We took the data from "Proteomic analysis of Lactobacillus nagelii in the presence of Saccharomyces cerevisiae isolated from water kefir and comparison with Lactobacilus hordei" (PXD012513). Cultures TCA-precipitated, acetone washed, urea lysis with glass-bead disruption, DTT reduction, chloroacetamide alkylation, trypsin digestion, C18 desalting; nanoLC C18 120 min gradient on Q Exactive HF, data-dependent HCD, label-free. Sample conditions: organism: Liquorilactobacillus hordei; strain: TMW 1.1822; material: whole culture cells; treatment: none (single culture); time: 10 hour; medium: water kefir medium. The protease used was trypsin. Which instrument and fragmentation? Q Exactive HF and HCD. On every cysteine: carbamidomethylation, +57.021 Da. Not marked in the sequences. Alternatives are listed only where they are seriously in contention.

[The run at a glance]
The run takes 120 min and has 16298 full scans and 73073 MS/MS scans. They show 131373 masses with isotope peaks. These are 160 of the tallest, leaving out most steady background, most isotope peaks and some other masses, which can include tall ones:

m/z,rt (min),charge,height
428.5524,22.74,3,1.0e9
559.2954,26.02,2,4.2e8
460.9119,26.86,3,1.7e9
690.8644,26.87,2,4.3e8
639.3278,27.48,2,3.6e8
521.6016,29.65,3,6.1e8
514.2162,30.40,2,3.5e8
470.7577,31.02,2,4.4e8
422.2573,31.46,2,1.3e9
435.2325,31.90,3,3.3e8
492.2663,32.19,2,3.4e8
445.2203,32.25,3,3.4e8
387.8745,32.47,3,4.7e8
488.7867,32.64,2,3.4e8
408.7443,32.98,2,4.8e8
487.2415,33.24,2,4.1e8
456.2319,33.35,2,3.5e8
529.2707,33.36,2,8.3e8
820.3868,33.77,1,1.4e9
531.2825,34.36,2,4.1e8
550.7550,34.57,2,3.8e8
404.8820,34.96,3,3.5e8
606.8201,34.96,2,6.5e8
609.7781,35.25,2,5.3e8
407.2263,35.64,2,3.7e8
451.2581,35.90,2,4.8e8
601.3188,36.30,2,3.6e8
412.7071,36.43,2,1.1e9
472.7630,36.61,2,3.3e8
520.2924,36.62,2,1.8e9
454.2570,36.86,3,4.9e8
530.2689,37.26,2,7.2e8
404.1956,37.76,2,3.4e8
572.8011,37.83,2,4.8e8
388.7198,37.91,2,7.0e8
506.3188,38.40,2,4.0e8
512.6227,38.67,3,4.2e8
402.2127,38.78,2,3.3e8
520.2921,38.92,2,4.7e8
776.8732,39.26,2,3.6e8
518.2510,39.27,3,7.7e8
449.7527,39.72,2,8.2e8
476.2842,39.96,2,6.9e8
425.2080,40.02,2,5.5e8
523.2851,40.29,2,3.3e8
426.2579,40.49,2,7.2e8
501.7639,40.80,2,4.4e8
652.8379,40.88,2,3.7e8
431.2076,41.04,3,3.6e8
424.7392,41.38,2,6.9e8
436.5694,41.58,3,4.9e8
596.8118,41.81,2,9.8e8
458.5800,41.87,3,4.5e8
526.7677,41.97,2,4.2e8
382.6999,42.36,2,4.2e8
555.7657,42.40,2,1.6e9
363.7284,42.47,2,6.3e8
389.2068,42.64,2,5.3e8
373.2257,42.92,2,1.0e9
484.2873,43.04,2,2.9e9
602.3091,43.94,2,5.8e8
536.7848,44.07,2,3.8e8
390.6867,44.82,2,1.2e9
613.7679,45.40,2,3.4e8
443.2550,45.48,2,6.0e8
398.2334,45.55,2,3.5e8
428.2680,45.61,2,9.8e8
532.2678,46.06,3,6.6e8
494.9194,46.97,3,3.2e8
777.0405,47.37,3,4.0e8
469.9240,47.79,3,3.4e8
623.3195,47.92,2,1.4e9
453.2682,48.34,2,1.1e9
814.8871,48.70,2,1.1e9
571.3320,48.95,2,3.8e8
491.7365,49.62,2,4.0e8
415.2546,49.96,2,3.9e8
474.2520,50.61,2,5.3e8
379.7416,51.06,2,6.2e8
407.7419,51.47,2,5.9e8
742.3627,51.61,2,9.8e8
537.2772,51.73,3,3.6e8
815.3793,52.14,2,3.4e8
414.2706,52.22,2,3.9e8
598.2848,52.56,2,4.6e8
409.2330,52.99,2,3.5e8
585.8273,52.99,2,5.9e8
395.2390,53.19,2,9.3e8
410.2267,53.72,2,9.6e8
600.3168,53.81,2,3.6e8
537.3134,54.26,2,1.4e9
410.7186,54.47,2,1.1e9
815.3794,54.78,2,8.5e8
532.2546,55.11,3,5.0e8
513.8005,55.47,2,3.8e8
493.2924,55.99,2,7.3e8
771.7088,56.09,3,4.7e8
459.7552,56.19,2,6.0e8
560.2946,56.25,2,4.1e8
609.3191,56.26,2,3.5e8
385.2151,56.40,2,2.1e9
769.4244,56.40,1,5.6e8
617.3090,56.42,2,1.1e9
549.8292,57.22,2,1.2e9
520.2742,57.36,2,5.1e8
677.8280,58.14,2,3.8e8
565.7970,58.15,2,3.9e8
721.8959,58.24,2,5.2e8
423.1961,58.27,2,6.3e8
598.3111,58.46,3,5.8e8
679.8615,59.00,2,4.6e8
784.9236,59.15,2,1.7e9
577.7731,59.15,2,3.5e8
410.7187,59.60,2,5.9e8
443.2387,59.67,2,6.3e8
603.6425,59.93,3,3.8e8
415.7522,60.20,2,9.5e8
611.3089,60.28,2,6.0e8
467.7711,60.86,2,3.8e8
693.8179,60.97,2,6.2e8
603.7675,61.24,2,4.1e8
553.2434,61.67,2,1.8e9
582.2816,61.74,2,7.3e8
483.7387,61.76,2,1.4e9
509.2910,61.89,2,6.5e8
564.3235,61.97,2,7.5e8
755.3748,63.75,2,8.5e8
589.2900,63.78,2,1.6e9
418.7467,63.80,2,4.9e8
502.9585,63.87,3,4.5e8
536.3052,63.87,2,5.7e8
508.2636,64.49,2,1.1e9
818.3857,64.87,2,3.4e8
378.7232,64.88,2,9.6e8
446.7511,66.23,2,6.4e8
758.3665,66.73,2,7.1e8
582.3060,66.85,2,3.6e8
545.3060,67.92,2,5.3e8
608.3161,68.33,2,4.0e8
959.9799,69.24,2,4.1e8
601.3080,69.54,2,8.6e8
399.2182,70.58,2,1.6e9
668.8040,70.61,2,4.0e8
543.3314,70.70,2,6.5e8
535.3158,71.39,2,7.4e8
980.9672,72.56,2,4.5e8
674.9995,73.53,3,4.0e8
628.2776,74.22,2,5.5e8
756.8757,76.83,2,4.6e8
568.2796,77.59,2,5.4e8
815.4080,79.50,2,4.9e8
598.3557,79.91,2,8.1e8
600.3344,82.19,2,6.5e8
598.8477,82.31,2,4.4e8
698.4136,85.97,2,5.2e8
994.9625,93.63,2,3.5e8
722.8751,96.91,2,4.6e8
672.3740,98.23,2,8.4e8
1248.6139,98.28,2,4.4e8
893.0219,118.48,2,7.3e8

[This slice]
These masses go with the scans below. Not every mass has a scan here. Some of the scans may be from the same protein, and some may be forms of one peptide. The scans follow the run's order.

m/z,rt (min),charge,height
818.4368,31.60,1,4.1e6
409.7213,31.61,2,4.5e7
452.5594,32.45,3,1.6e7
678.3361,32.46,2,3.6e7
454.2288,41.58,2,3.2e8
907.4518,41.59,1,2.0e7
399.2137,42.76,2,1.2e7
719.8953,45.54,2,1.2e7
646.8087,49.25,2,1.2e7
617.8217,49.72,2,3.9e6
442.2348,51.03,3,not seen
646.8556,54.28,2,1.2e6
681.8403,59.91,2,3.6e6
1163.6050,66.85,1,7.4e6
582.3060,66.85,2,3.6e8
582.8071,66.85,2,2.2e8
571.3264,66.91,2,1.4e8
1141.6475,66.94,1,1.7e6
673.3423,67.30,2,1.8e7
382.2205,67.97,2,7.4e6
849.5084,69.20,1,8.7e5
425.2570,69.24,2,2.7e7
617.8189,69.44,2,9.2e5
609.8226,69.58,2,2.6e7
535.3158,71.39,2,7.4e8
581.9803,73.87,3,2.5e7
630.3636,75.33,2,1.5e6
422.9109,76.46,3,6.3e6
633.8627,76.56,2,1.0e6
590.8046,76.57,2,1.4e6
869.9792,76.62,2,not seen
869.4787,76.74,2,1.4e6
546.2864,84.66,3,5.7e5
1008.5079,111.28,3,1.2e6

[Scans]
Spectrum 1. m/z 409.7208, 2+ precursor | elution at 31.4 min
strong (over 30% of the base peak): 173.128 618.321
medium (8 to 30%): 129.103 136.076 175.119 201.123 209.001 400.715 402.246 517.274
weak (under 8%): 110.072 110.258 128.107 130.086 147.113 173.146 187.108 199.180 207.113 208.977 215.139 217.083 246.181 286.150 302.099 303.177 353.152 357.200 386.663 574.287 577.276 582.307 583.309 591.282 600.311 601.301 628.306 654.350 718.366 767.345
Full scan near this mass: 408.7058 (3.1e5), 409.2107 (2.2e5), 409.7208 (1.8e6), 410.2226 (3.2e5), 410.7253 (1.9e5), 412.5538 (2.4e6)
Top candidate: SLTDVQR
ID confidence: almost certain, 99%
Protein: Beta sliding clamp (BSQ49_00005, A0A3S6QR74, Liquorilactobacillus hordei)
Fragment ions:
173.128,a2
175.119,y1
201.123,b2
215.139,internal LT
217.083,internal TD
286.150,y2-NH3
303.177,y2
357.200,y6-H2O^2
400.715,precursor-H2O^2
402.246,y3
517.274,y4
600.311,y5-H2O
618.321,y5

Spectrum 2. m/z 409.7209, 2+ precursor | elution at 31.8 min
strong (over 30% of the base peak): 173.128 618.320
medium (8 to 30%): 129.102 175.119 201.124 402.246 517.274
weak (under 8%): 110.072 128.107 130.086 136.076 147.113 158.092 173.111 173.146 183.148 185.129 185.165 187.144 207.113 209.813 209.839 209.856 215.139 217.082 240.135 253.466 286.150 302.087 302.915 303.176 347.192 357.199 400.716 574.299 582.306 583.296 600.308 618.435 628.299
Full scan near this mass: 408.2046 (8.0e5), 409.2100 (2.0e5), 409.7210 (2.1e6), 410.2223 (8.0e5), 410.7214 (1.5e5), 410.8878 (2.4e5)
Same precursor as scan 1 and at about the same time. The peaks in common include that scan's b2, y1, y2, y3, y4 and y5.
Top candidate: SLTDVQR
ID confidence: almost certain, 99%
Protein: Beta sliding clamp (BSQ49_00005, A0A3S6QR74, Liquorilactobacillus hordei)
Fragment ions:
158.092,y1-NH3
173.128,a2
175.119,y1
187.144,internal LT-CO
201.124,b2
215.139,internal LT
217.082,internal TD
286.150,y2-NH3
303.176,y2
357.199,y6-H2O^2
400.716,precursor-H2O^2
402.246,y3
517.274,y4
600.308,y5-H2O
618.320,y5

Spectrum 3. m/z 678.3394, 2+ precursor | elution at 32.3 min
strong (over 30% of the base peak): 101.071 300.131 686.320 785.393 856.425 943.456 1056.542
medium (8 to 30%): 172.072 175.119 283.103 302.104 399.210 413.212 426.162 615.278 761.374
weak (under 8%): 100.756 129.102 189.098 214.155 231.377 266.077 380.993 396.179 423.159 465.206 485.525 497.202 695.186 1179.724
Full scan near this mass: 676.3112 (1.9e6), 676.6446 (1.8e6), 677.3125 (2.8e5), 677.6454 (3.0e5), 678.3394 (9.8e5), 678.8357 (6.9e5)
Top candidate: NGQLSAVATDSHR
ID confidence: almost certain, 99%
Protein: Beta sliding clamp (BSQ49_00005, A0A3S6QR74, Liquorilactobacillus hordei)
Fragment ions:
101.071,Imm-Q
172.072,b2
175.119,y1
283.103,b3-NH3
300.131,b3
399.210,y3
413.212,b4
497.202,y4-NH3
615.278,y5
686.320,y6
785.393,y7
856.425,y8
943.456,y9
1056.542,y10

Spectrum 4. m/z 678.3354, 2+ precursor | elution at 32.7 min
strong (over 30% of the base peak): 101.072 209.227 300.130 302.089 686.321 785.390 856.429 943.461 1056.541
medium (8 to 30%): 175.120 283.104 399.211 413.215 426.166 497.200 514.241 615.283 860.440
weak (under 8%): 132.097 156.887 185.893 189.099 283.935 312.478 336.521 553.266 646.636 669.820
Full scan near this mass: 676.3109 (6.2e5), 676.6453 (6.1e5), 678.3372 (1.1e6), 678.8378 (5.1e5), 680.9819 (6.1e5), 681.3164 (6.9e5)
Same precursor as scan 3 and at about the same time. The peaks in common include that scan's y1, y3, y5, y6, y7, y8, y9 and y10.
Top candidate: NGQLSAVATDSHR
ID confidence: almost certain, 99%
Protein: Beta sliding clamp (BSQ49_00005, A0A3S6QR74, Liquorilactobacillus hordei)
Fragment ions:
101.072,Imm-Q
175.120,y1
283.104,b3-NH3
300.130,b3
399.211,y3
413.215,b4
514.241,y4
615.283,y5
669.820,precursor-NH3^2
686.321,y6
785.390,y7
856.429,y8
943.461,y9
1056.541,y10

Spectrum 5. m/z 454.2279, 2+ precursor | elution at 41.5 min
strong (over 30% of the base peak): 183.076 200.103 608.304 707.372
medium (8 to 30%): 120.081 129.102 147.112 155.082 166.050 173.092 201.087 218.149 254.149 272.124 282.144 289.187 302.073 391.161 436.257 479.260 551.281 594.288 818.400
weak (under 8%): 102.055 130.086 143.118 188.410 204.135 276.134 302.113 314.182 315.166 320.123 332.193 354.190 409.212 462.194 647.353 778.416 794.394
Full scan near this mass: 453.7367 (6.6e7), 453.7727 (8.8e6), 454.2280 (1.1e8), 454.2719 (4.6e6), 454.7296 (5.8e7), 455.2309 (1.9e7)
Top candidate: EAVGDFAAK
ID confidence: almost certain, 99%
Protein: Large ribosomal subunit protein uL6 (rplF, A0A3Q8CJL7, Liquorilactobacillus hordei)
Fragment ions:
102.055,a1
120.081,Imm-F
129.102,y1-H2O
130.086,y1-NH3
147.112,y1
173.092,a2
183.076,b2-H2O
201.087,b2
218.149,y2
272.124,internal VGD
282.144,b3-H2O
289.187,y3
320.123,internal GDF
354.190,y7^2
391.161,internal GDFA
436.257,y4
551.281,y5
608.304,y6
707.372,y7
778.416,y8

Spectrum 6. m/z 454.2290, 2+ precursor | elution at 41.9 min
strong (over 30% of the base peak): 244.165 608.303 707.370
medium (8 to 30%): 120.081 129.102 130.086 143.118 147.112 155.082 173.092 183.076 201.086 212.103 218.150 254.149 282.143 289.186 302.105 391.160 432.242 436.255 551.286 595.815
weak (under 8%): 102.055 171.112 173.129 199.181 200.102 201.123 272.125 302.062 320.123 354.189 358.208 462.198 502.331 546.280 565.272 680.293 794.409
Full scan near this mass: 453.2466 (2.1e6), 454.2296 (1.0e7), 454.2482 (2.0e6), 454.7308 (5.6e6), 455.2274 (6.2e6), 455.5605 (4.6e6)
Same precursor as scan 5 and at about the same time. The peaks in common include that scan's y1, y2, y3, y4, y5, y6, y7 and y7^2.
Top candidate: EAVGDFAAK
ID confidence: almost certain, 99%
Protein: Large ribosomal subunit protein uL6 (rplF, A0A3Q8CJL7, Liquorilactobacillus hordei)
Fragment ions:
102.055,a1
120.081,Imm-F
129.102,y1-H2O
130.086,y1-NH3
143.118,internal AV-CO
147.112,y1
171.112,internal AV
173.092,a2
183.076,b2-H2O
201.086,b2
201.123,y2-NH3
218.150,y2
272.125,internal VGD
282.143,b3-H2O
289.186,y3
320.123,internal GDF
354.189,y7^2
391.160,internal GDFA
436.255,y4
551.286,y5
608.303,y6
707.370,y7

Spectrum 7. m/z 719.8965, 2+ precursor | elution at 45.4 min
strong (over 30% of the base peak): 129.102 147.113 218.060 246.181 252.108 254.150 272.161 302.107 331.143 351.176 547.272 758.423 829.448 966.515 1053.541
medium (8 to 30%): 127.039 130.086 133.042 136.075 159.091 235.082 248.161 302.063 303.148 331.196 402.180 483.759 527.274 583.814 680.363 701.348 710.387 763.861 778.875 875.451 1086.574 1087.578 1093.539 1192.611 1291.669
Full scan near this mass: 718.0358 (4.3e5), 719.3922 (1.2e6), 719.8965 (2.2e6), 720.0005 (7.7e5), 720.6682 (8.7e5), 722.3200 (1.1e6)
Top candidate: ASLLSHAGQNNVVK at M+1
ID confidence: almost certain, 99%
Protein: Beta sliding clamp (BSQ49_00005, A0A3S6QR74, Liquorilactobacillus hordei)
Fragment ions:
129.102,y1-H2O
130.086,y1-NH3
147.113,y1
246.181,y2
254.150,b3-H2O
272.161,b3
483.759,y9^2
527.274,y10^2
547.272,b11^2
583.814,y11^2
680.363,b7
710.387,precursor-H2O^2
758.423,y7
829.448,y8
966.515,y9
1053.541,y10
1093.539,b11
1192.611,b12
1291.669,b13

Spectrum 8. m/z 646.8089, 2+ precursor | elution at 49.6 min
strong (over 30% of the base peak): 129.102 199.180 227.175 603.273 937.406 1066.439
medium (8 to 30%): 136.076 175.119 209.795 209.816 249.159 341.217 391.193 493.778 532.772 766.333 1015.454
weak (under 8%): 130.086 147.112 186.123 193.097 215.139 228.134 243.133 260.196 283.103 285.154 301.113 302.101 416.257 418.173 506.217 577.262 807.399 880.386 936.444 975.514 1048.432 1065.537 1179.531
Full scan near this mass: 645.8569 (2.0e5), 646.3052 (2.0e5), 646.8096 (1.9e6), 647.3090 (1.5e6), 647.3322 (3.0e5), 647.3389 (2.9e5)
Top candidate: LLEGNYPDTDR
ID confidence: almost certain, 99%
Protein: Beta sliding clamp (BSQ49_00005, A0A3S6QR74, Liquorilactobacillus hordei)
Fragment ions:
136.076,Imm-Y
175.119,y1
199.180,a2
215.139,internal LE-CO
227.175,b2
243.133,internal LE
283.103,internal EGN-H2O
301.113,internal EGN
391.193,y3
506.217,y4
603.273,y5
766.333,y6
880.386,y7
937.406,y8
1048.432,y9-H2O
1066.439,y9
1179.531,y10

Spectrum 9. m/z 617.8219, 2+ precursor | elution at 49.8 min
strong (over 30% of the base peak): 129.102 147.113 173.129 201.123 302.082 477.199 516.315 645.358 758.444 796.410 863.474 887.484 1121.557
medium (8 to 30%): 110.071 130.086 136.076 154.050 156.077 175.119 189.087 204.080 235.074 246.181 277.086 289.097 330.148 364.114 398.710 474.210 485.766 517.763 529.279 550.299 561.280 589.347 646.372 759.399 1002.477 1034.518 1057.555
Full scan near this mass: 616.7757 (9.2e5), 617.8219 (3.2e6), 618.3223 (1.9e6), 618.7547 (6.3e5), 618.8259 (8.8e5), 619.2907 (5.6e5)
Top candidate: ISM[Oxidation]EIEGNVVK
ID confidence: almost certain, 99%
Protein: Large ribosomal subunit protein uL6 (rplF, A0A3Q8CJL7, Liquorilactobacillus hordei)
Fragment ions:
129.102,y1-H2O
130.086,y1-NH3
147.113,y1
173.129,a2
201.123,b2
235.074,internal SM[Oxidation]
246.181,y2
277.086,internal M[Oxidation]E
330.148,b3-H2O
477.199,b4
485.766,y9-CH4SO^2
516.315,y5
517.763,y9^2
529.279,y10-CH4SO^2
561.280,y10^2
645.358,y6
758.444,y7
887.484,y8
1034.518,y9
1057.555,y10-CH4SO
1121.557,y10

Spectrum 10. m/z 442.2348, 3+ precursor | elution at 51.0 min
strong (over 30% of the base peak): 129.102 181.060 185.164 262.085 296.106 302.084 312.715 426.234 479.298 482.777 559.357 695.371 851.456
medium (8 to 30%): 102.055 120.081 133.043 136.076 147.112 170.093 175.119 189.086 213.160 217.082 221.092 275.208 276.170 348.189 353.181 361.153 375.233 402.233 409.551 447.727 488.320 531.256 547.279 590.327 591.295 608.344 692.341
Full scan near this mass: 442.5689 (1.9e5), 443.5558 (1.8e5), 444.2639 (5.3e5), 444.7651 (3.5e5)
Top candidate: NM[Oxidation]VLGVSEGFKK
ID confidence: almost certain, 99%
Protein: Large ribosomal subunit protein uL6 (rplF, A0A3Q8CJL7, Liquorilactobacillus hordei)
Fragment ions:
102.055,Imm-E
120.081,Imm-F
129.102,y1-H2O
147.112,y1
185.164,internal VL-CO
189.086,internal SE-CO
213.160,internal VL
217.082,internal SE
262.085,b2
275.208,y2
276.170,internal FK
348.189,y6^2
361.153,b3
426.234,y8^2
479.298,y4
482.777,y9^2
531.256,b5
590.327,y5-H2O
608.344,y5
695.371,y6
851.456,y8

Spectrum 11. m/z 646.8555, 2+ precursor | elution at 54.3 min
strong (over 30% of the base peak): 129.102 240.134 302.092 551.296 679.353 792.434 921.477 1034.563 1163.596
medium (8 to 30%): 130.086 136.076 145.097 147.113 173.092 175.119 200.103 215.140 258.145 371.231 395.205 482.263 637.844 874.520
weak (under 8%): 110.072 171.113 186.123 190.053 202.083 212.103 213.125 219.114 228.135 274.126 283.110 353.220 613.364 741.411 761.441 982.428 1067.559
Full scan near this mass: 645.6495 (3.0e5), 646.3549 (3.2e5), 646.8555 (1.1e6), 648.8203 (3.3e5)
Top candidate: KELELQGVGYR at M+1
ID confidence: almost certain, 99%
Protein: Large ribosomal subunit protein uL6 (rplF, A0A3Q8CJL7, Liquorilactobacillus hordei)
Fragment ions:
136.076,Imm-Y
175.119,y1
240.134,b2-H2O
258.145,b2
353.220,b3-H2O
371.231,b3
395.205,y3
482.263,b4-H2O
551.296,y5
613.364,b5
637.844,precursor-NH3^2
679.353,y6
741.411,b6
792.434,y7
921.477,y8
1034.563,y9
1163.596,y10

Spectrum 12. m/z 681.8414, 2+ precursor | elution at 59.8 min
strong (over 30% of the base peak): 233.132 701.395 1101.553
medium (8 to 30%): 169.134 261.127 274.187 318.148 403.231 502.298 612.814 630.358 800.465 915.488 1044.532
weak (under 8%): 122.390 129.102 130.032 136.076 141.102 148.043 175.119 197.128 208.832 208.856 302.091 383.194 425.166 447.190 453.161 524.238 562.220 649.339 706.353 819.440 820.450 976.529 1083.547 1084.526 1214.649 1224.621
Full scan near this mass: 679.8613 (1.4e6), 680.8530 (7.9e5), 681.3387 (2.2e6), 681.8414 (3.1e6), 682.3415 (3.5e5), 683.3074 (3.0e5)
Top candidate: M[Oxidation]IGEDVAQVEVR at M+1
ID confidence: almost certain, 99%
Protein: Beta sliding clamp (BSQ49_00005, A0A3S6QR74, Liquorilactobacillus hordei)
Fragment ions:
175.119,y1
197.128,b2-CH4SO
233.132,a2
261.127,b2
274.187,y2
318.148,b3
383.194,b4-CH4SO
403.231,y3
447.190,b4
502.298,y4
562.220,b5
630.358,y5
649.339,precursor-CH4SO^2
701.395,y6
800.465,y7
915.488,y8
1044.532,y9
1083.547,y10-H2O
1084.526,y10-NH3
1101.553,y10
1214.649,y11

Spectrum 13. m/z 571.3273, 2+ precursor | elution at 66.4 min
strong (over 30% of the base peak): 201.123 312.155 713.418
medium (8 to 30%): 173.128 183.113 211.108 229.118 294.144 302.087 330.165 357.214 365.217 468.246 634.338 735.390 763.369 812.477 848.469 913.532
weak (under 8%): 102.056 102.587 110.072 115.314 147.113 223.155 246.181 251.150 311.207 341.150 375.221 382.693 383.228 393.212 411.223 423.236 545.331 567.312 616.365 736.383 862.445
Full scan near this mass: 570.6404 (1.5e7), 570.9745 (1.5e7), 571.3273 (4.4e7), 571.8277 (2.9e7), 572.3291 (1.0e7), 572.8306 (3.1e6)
Top candidate: EVTVPAGIEVK
ID confidence: almost certain, 99%
Protein: Large ribosomal subunit protein uL6 (rplF, A0A3Q8CJL7, Liquorilactobacillus hordei)
Fragment ions:
102.056,a1
147.113,y1
201.123,a2
211.108,b2-H2O
229.118,b2
246.181,y2
312.155,b3-H2O
330.165,b3
357.214,y7^2
375.221,y3
411.223,b4-H2O
468.246,internal PAGIE
545.331,y5
567.312,internal PAGIEV
616.365,y6
713.418,y7
812.477,y8
913.532,y9
Likely interfering peptide: HIATPNEVLTSGETIK/3 at m/z 570.64, with b2 251.150, b4 423.236, y6 634.338, y7 735.390, b7 763.369, y8 848.469, b8 862.445

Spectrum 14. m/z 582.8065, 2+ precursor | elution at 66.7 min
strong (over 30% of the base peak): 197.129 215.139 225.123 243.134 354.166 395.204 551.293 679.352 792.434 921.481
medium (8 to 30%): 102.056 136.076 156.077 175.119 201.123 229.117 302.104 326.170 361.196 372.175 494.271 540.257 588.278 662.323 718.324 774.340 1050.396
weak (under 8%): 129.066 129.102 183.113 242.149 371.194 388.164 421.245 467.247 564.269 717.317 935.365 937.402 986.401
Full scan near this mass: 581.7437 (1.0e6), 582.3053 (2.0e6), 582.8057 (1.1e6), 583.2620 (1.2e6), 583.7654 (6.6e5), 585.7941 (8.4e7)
Top candidate: ELELQGVGYR at M+1
ID confidence: almost certain, 99%
Protein: Large ribosomal subunit protein uL6 (rplF, A0A3Q8CJL7, Liquorilactobacillus hordei)
Fragment ions:
102.056,a1
136.076,Imm-Y
175.119,y1
215.139,a2
225.123,b2-H2O
242.149,internal LQ
243.134,b2
354.166,b3-H2O
371.194,internal ELQ
372.175,b3
395.204,y3
467.247,b4-H2O
494.271,y4
551.293,y5
662.323,y6-NH3
679.352,y6
792.434,y7
921.481,y8

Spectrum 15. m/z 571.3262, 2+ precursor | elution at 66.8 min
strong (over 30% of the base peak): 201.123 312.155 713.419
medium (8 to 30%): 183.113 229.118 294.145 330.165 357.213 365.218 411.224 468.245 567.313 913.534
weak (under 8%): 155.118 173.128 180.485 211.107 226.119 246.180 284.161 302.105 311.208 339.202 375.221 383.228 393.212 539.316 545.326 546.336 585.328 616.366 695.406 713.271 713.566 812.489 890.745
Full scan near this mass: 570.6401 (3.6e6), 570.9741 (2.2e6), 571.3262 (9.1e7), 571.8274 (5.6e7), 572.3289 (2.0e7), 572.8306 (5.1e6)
The same precursor as scan 13 and at about the same time. Shared peaks include that scan's y2, y3, y5, y6, y7, y7^2, y8 and y9.
Top candidate: EVTVPAGIEVK
ID confidence: almost certain, 99%
Protein: Large ribosomal subunit protein uL6 (rplF, A0A3Q8CJL7, Liquorilactobacillus hordei)
Fragment ions:
201.123,a2
211.107,b2-H2O
226.119,internal PAG
229.118,b2
246.180,y2
312.155,b3-H2O
330.165,b3
339.202,internal PAGI
357.213,y7^2
375.221,y3
411.224,b4-H2O
468.245,internal PAGIE
545.326,y5
567.313,internal PAGIEV
616.366,y6
695.406,y7-H2O
713.419,y7
812.489,y8
913.534,y9

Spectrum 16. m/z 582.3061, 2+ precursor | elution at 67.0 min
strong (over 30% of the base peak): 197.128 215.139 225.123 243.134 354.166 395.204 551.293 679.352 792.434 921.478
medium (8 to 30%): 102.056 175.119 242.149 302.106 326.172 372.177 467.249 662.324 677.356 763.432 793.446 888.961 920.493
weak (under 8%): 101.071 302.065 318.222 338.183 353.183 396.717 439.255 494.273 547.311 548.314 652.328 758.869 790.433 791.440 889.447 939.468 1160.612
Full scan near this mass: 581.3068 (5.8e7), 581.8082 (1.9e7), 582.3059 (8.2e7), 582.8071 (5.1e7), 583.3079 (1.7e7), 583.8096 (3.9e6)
Top candidate: ELELQGVGYR
ID confidence: almost certain, 99%
Protein: Large ribosomal subunit protein uL6 (rplF, A0A3Q8CJL7, Liquorilactobacillus hordei)
Fragment ions:
101.071,Imm-Q
102.056,a1
175.119,y1
215.139,a2
225.123,b2-H2O
242.149,internal LQ
243.134,b2
338.183,y2
354.166,b3-H2O
372.177,b3
395.204,y3
467.249,b4-H2O
494.273,y4
551.293,y5
652.328,b6-H2O
662.324,y6-NH3
679.352,y6
792.434,y7
921.478,y8

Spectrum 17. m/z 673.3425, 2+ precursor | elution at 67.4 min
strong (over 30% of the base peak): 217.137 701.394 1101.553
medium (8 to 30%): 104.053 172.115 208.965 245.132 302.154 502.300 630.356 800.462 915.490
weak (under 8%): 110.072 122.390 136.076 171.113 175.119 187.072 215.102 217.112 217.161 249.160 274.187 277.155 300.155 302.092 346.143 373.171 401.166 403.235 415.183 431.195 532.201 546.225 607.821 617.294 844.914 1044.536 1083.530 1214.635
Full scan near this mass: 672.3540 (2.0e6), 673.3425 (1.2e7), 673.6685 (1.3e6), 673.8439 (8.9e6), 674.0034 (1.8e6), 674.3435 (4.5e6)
Top candidate: MIGEDVAQVEVR
ID confidence: almost certain, 99%
Protein: Beta sliding clamp (BSQ49_00005, A0A3S6QR74, Liquorilactobacillus hordei)
Fragment ions:
104.053,Imm-M
171.113,internal IG
175.119,y1
187.072,internal GE
215.102,internal DV
217.137,a2
245.132,b2
274.187,y2
300.155,internal IGE
302.154,b3
401.166,internal GEDV
403.235,y3
415.183,internal IGED
431.195,b4
502.300,y4
546.225,b5
607.821,y11^2
630.356,y5
701.394,y6
800.462,y7
915.490,y8
1044.536,y9
1101.553,y10
1214.635,y11

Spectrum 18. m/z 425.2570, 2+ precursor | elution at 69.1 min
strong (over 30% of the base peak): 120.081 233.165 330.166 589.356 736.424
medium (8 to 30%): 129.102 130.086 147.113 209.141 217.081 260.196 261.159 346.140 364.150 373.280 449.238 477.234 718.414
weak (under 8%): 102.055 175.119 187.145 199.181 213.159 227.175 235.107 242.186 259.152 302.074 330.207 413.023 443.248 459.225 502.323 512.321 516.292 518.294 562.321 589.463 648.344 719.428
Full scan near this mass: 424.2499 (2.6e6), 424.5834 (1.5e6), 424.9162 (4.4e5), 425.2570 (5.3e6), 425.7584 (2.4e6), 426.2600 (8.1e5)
Top candidate: IFSEIIK
ID confidence: almost certain, 99%
Protein: Beta sliding clamp (BSQ49_00005, A0A3S6QR74, Liquorilactobacillus hordei)
Fragment ions:
102.055,Imm-E
120.081,Imm-F
129.102,y1-H2O
130.086,y1-NH3
147.113,y1
199.181,internal II-CO
217.081,internal SE
227.175,internal II
233.165,a2
235.107,internal FS
242.186,y2-H2O
260.196,y2
261.159,b2
330.166,internal SEI
346.140,internal FSE-H2O
364.150,internal FSE
373.280,y3
443.248,internal SEII
449.238,a4
459.225,b4-H2O
477.234,b4
502.323,y4
589.356,y5
718.414,y6-H2O
736.424,y6

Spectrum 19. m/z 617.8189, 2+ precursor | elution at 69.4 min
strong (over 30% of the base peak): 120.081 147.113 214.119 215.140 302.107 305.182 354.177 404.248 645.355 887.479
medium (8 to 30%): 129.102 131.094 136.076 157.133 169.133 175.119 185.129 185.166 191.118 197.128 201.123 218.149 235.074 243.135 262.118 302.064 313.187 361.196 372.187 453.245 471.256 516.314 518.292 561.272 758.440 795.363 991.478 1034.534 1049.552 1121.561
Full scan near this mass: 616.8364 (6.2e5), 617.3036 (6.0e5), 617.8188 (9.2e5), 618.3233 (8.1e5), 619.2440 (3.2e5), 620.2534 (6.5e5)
Same precursor as scan 9, but 20 min later. The peaks in common include that scan's b2, y1, y5, y6, y7, y8 and y10^2.
Top candidate: ISM[Oxidation]EIEGNVVK
ID confidence: almost certain, 99%
Protein: Large ribosomal subunit protein uL6 (rplF, A0A3Q8CJL7, Liquorilactobacillus hordei)
Fragment ions:
129.102,y1-H2O
147.113,y1
201.123,b2
516.314,y5
561.272,y10^2
645.355,y6
758.440,y7
887.479,y8

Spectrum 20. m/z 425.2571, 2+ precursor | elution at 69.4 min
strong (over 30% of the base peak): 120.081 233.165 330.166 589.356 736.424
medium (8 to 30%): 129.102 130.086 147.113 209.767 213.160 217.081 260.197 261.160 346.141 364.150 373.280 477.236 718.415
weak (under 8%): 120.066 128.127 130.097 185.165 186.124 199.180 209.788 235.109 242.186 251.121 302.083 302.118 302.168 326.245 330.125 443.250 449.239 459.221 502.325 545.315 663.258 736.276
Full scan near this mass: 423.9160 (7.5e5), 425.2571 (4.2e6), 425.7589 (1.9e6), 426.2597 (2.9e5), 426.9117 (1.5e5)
Same precursor as scan 18 and at about the same time. Shared peaks include scan 18's b2, b4, y1, y2, y3, y4, y5 and y6.
Top candidate: IFSEIIK
ID confidence: almost certain, 99%
Protein: Beta sliding clamp (BSQ49_00005, A0A3S6QR74, Liquorilactobacillus hordei)
Fragment ions:
120.081,Imm-F
129.102,y1-H2O
130.086,y1-NH3
147.113,y1
217.081,internal SE
233.165,a2
235.109,internal FS
242.186,y2-H2O
260.197,y2
261.160,b2
330.166,internal SEI
346.141,internal FSE-H2O
364.150,internal FSE
373.280,y3
443.250,internal SEII
449.239,a4
459.221,b4-H2O
477.236,b4
502.325,y4
589.356,y5
718.415,y6-H2O
736.424,y6

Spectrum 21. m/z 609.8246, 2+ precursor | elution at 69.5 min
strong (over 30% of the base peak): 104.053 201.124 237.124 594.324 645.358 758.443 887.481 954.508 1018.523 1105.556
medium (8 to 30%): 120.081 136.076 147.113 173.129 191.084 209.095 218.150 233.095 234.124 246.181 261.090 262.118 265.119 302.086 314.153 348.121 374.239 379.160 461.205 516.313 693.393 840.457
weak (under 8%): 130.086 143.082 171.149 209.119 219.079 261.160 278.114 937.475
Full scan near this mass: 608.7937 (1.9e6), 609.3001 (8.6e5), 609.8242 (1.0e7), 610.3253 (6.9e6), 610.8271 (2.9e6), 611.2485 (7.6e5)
Compared with scan 19, this peptide measures about 15.99 Da lighter. Recurring here: scan 19's b2, y1, y5, y6, y7 and y8.
Top candidate: ISMEIEGNVVK
ID confidence: almost certain, 99%
Protein: Large ribosomal subunit protein uL6 (rplF, A0A3Q8CJL7, Liquorilactobacillus hordei)
Fragment ions:
104.053,Imm-M
130.086,y1-NH3
147.113,y1
173.129,a2
191.084,internal SM-CO
201.124,b2
219.079,internal SM
233.095,internal ME-CO
246.181,y2
261.090,internal ME
314.153,b3-H2O
348.121,internal SME
461.205,b4
516.313,y5
645.358,y6
758.443,y7
887.481,y8
1018.523,y9
1105.556,y10
Likely interfering peptide: TYNFVGYGVAK/2 at m/z 609.81, with y2 218.150, b2 265.119, y4 374.239, b3 379.160, y6 594.324, y7 693.393, y8 840.457, y9 954.508

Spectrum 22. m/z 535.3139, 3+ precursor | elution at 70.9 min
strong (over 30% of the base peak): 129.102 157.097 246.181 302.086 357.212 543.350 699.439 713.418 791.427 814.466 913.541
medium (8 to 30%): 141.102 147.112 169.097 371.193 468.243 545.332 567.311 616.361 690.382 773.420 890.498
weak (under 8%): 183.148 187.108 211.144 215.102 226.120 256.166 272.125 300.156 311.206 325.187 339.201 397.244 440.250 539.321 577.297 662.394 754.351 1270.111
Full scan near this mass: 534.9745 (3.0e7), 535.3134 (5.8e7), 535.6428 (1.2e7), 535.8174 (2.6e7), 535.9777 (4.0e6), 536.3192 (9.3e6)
Top candidate: IGYKEVTVPAGIEVK at M+1
ID confidence: highly likely, 90%
Protein: Large ribosomal subunit protein uL6 (rplF, A0A3Q8CJL7, Liquorilactobacillus hordei)
Fragment ions:
129.102,y1-H2O
141.102,internal PA-CO
147.112,y1
169.097,internal PA
226.120,internal PAG
246.181,y2
300.156,internal GIE
325.187,internal VPAG
339.201,internal PAGI
357.212,y7^2
371.193,internal AGIE
397.244,internal VTVP
468.243,internal PAGIE
545.332,y5
567.311,internal PAGIEV
616.361,y6
690.382,b6
713.418,y7
773.420,b7-H2O
791.427,b7
890.498,b8
913.541,y9

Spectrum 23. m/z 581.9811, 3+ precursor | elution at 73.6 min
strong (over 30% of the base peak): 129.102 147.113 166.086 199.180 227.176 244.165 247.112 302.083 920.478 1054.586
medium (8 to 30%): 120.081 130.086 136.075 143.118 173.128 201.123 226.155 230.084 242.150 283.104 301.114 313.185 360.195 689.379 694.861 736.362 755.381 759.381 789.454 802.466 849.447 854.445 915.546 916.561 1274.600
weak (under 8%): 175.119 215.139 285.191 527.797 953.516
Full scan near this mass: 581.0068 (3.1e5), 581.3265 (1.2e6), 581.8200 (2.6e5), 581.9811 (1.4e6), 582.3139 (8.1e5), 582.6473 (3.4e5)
Top candidate: LLEGNYPDTDRLIPK
ID confidence: highly likely, 90%
Protein: Beta sliding clamp (BSQ49_00005, A0A3S6QR74, Liquorilactobacillus hordei)
Fragment ions:
129.102,y1-H2O
130.086,y1-NH3
136.075,Imm-Y
147.113,y1
199.180,a2
226.155,y2-H2O
227.176,b2
244.165,y2
283.104,internal EGN-H2O
301.114,internal EGN
527.797,y9^2
694.861,y12^2
759.381,y13^2
1054.586,y9
1274.600,b11

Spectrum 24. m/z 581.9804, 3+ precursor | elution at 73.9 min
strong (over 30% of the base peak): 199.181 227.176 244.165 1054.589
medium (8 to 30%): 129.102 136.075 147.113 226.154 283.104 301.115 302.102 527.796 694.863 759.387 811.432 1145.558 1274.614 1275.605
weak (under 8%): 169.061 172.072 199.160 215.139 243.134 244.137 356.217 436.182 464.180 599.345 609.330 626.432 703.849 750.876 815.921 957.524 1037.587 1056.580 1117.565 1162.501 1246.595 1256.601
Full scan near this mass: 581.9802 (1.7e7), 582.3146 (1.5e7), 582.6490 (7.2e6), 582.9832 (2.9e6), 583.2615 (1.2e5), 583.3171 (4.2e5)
The same precursor as scan 23 and at about the same time. Shared peaks include that scan's b2, b11, y1, y2, y9, y9^2, y12^2 and y13^2.
Top candidate: LLEGNYPDTDRLIPK
ID confidence: almost certain, 99%
Protein: Beta sliding clamp (BSQ49_00005, A0A3S6QR74, Liquorilactobacillus hordei)
Fragment ions:
129.102,y1-H2O
136.075,Imm-Y
147.113,y1
172.072,internal GN
199.181,a2
215.139,internal LE-CO
226.154,y2-H2O
227.176,b2
243.134,internal LE
244.165,y2
283.104,internal EGN-H2O
301.115,internal EGN
356.217,b3
464.180,internal EGNY
527.796,y9^2
609.330,y10^2
626.432,y5
694.863,y12^2
750.876,b13^2
759.387,y13^2
815.921,y14^2
957.524,y8
1054.589,y9
1256.601,b11-H2O
1274.614,b11

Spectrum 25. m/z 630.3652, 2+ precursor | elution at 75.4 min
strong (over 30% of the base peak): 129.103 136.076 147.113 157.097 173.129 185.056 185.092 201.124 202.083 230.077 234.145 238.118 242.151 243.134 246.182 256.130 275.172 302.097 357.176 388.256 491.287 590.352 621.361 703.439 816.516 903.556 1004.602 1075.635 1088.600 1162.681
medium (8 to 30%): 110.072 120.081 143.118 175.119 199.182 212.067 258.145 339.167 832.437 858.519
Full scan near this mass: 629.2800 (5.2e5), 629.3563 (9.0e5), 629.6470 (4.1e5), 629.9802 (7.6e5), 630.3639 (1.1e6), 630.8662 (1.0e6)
Top candidate: PSATSIIVSGISK
ID confidence: almost certain, 99%
Protein: Large ribosomal subunit protein uL6 (rplF, A0A3Q8CJL7, Liquorilactobacillus hordei)
Fragment ions:
129.103,y1-H2O
147.113,y1
157.097,a2
173.129,internal SI-CO
185.092,b2
201.124,internal SI
234.145,y2
238.118,b3-H2O
256.130,b3
258.145,internal SGI
339.167,b4-H2O
357.176,b4
491.287,y5
590.352,y6
621.361,precursor-H2O^2
703.439,y7
816.516,y8
903.556,y9
1004.602,y10
1075.635,y11
1162.681,y12

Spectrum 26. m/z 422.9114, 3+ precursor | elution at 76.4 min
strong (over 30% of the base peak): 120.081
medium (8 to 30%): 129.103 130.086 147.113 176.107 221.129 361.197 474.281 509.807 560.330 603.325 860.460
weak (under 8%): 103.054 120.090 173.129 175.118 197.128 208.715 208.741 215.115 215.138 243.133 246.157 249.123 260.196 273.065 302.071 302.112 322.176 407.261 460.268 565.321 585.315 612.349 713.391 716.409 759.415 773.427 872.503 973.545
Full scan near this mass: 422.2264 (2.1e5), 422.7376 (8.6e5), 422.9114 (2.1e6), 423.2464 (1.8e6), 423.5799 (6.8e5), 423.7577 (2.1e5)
Top candidate: FTVNRLEFIK
ID confidence: almost certain, 99%
Protein: Beta sliding clamp (BSQ49_00005, A0A3S6QR74, Liquorilactobacillus hordei)
Fragment ions:
120.081,Imm-F
129.103,y1-H2O
130.086,y1-NH3
147.113,y1
215.138,internal LE-CO
221.129,a2
243.133,internal LE
249.123,b2
260.196,y2
407.261,y3
460.268,y7^2
509.807,y8^2
560.330,y9^2
860.460,b7

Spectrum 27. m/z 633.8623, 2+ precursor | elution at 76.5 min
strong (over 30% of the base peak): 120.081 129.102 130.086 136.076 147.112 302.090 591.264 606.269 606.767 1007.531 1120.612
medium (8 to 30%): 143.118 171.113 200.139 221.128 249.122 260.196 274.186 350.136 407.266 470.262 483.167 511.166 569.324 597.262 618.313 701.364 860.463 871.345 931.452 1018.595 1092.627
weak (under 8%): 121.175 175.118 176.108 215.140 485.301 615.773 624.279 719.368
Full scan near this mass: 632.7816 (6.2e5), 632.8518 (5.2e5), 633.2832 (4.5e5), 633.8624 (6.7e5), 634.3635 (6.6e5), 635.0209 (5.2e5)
The same neutral mass as scan 26, at another charge and at about the same time. The peaks in common include that scan's b2, b7, y1, y2 and y3.
Top candidate: FTVNRLEFIK
ID confidence: highly likely, 90%
Protein: Beta sliding clamp (BSQ49_00005, A0A3S6QR74, Liquorilactobacillus hordei)
Fragment ions:
120.081,Imm-F
129.102,y1-H2O
130.086,y1-NH3
147.112,y1
221.128,a2
249.122,b2
260.196,y2
407.266,y3
860.463,b7
1007.531,b8
1018.595,y8
1120.612,b9

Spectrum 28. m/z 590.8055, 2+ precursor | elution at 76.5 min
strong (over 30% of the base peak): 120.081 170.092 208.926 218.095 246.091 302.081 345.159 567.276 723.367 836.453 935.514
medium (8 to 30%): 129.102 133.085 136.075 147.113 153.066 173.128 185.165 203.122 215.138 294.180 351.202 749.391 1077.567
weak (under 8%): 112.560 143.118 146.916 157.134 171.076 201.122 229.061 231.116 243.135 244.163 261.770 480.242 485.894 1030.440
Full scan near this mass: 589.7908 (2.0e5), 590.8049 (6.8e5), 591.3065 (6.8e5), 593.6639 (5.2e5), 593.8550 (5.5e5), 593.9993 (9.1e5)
Top candidate: NMVLGVSEGFK
ID confidence: almost certain, 99%
Protein: Large ribosomal subunit protein uL6 (rplF, A0A3Q8CJL7, Liquorilactobacillus hordei)
Fragment ions:
120.081,Imm-F
129.102,y1-H2O
147.113,y1
203.122,internal MV-CO
218.095,a2
229.061,b2-NH3
231.116,internal MV
246.091,b2
294.180,y2
345.159,b3
351.202,y3
480.242,y4
567.276,y5
723.367,y7
836.453,y8
935.514,y9

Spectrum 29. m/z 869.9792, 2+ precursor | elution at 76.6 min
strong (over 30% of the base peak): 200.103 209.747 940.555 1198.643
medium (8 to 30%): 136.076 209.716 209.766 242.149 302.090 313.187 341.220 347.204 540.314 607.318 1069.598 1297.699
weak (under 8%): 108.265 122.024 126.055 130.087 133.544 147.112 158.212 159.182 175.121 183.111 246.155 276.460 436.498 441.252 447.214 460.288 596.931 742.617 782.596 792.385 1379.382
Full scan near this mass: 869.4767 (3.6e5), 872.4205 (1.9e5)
Top candidate: AQLQVEEPGQVVLTAR at M+1
ID confidence: almost certain, 99%
Protein: Beta sliding clamp (BSQ49_00005, A0A3S6QR74, Liquorilactobacillus hordei)
Fragment ions:
175.121,y1
200.103,b2
242.149,internal QL
246.155,y2
313.187,b3
341.220,internal LQV
347.204,y3
460.288,y4
540.314,b5
940.555,y9
1069.598,y10
1198.643,y11
1297.699,y12

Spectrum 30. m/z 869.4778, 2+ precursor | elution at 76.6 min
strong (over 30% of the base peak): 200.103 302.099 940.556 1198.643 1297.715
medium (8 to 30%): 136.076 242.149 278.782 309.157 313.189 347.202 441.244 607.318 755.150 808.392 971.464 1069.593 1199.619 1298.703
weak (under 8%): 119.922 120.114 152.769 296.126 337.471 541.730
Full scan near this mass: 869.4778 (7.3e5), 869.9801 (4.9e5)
Top candidate: AQLQVEEPGQVVLTAR
ID confidence: highly likely, 90%
Protein: Beta sliding clamp (BSQ49_00005, A0A3S6QR74, Liquorilactobacillus hordei)
Fragment ions:
200.103,b2
242.149,internal QL
313.189,b3
347.202,y3
441.244,b4
940.556,y9
1069.593,y10
1198.643,y11
1297.715,y12

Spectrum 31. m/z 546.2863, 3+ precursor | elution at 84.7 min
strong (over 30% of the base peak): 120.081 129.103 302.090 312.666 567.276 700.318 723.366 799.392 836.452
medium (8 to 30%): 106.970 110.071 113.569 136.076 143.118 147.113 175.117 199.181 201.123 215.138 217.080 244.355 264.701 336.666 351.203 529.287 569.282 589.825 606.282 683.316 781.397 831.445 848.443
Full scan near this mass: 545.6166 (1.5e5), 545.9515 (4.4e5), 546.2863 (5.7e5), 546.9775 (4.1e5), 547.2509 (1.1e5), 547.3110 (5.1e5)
Top candidate: AVFHNMVLGVSEGFK at M+2
ID confidence: almost certain, 99%
Protein: Large ribosomal subunit protein uL6 (rplF, A0A3Q8CJL7, Liquorilactobacillus hordei)
Fragment ions:
110.071,Imm-H
120.081,Imm-F
129.103,y1-H2O
143.118,a2
147.113,y1
217.080,internal SE
351.203,y3
567.276,y5
569.282,b5
700.318,b6
723.366,y7
799.392,b7
836.452,y8

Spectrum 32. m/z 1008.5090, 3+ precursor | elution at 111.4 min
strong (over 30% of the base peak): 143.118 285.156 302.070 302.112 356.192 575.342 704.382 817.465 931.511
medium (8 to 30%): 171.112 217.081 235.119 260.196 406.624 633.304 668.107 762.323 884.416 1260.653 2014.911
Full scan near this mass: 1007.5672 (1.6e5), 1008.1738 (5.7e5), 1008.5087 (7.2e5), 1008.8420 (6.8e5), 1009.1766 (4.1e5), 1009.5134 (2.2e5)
Top candidate: GLNAENYPHLPEINAEDTLNLESDILK at M+1
ID confidence: highly likely, 85%
Lower-ranked matches: none of these - less likely, 15%
Protein: Beta sliding clamp (BSQ49_00005, A0A3S6QR74, Liquorilactobacillus hordei)
Fragment ions:
143.118,a2
171.112,b2
217.081,internal DT
235.119,internal PH
260.196,y2
285.156,b3
356.192,b4
575.342,y5
704.382,y6
817.465,y7
931.511,y8
1260.653,y11

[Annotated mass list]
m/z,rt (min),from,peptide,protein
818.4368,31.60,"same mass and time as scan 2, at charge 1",SLTDVQR,Beta sliding clamp (A0A3S6QR74)
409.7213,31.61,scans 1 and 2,SLTDVQR,Beta sliding clamp (A0A3S6QR74)
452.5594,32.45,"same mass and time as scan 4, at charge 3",NGQLSAVATDSHR,Beta sliding clamp (A0A3S6QR74)
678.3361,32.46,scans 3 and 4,NGQLSAVATDSHR,Beta sliding clamp (A0A3S6QR74)
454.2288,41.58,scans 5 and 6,EAVGDFAAK,rplF
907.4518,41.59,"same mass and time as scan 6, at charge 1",EAVGDFAAK,rplF
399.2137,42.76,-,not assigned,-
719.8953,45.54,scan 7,ASLLSHAGQNNVVK at M+1,Beta sliding clamp (A0A3S6QR74)
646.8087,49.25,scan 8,LLEGNYPDTDR,Beta sliding clamp (A0A3S6QR74)
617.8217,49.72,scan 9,ISM[Oxidation]EIEGNVVK,rplF
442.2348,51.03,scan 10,NM[Oxidation]VLGVSEGFKK,rplF
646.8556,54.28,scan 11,KELELQGVGYR at M+1,rplF
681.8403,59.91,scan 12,M[Oxidation]IGEDVAQVEVR at M+1,Beta sliding clamp (A0A3S6QR74)
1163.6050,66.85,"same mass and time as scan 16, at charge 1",ELELQGVGYR,rplF
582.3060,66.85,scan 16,ELELQGVGYR,rplF
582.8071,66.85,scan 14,ELELQGVGYR at M+1,rplF
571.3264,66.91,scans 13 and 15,EVTVPAGIEVK,rplF
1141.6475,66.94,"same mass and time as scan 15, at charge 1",EVTVPAGIEVK,rplF
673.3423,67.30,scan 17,MIGEDVAQVEVR,Beta sliding clamp (A0A3S6QR74)
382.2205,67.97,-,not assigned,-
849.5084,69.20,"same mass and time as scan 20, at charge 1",IFSEIIK,Beta sliding clamp (A0A3S6QR74)
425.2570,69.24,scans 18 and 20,IFSEIIK,Beta sliding clamp (A0A3S6QR74)
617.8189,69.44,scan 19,ISM[Oxidation]EIEGNVVK,rplF
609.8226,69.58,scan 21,ISMEIEGNVVK,rplF
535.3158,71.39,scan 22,IGYKEVTVPAGIEVK at M+1,rplF
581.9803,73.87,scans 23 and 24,LLEGNYPDTDRLIPK,Beta sliding clamp (A0A3S6QR74)
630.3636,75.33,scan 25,PSATSIIVSGISK,rplF
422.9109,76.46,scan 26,FTVNRLEFIK,Beta sliding clamp (A0A3S6QR74)
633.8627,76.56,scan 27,FTVNRLEFIK,Beta sliding clamp (A0A3S6QR74)
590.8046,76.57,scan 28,NMVLGVSEGFK,rplF
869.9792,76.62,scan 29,AQLQVEEPGQVVLTAR at M+1,Beta sliding clamp (A0A3S6QR74)
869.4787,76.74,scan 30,AQLQVEEPGQVVLTAR,Beta sliding clamp (A0A3S6QR74)
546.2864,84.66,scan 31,AVFHNMVLGVSEGFK at M+2,rplF
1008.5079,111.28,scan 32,GLNAENYPHLPEINAEDTLNLESDILK at M+1,Beta sliding clamp (A0A3S6QR74)

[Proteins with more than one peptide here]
- Scans 1, 2, 3, 4, 7, 8, 12, 17, 18, 20, 23, 24, 26, 27, 29, 30 and 32: 10 peptides of Beta sliding clamp (BSQ49_00005, A0A3S6QR74, Liquorilactobacillus hordei). These scans cover residues 3-19, 64-86, 116-142, 170-182, 213-224, 243-257 and 277-290 of its 379 residues.
- Scans 5, 6, 9, 10, 11, 13, 14, 15, 16, 19, 21, 22, 25, 28 and 31: 10 peptides of Large ribosomal subunit protein uL6 (rplF, A0A3Q8CJL7, Liquorilactobacillus hordei). These scans cover residues 4-18, 41-51, 70-95 and 126-147 of its 178 residues.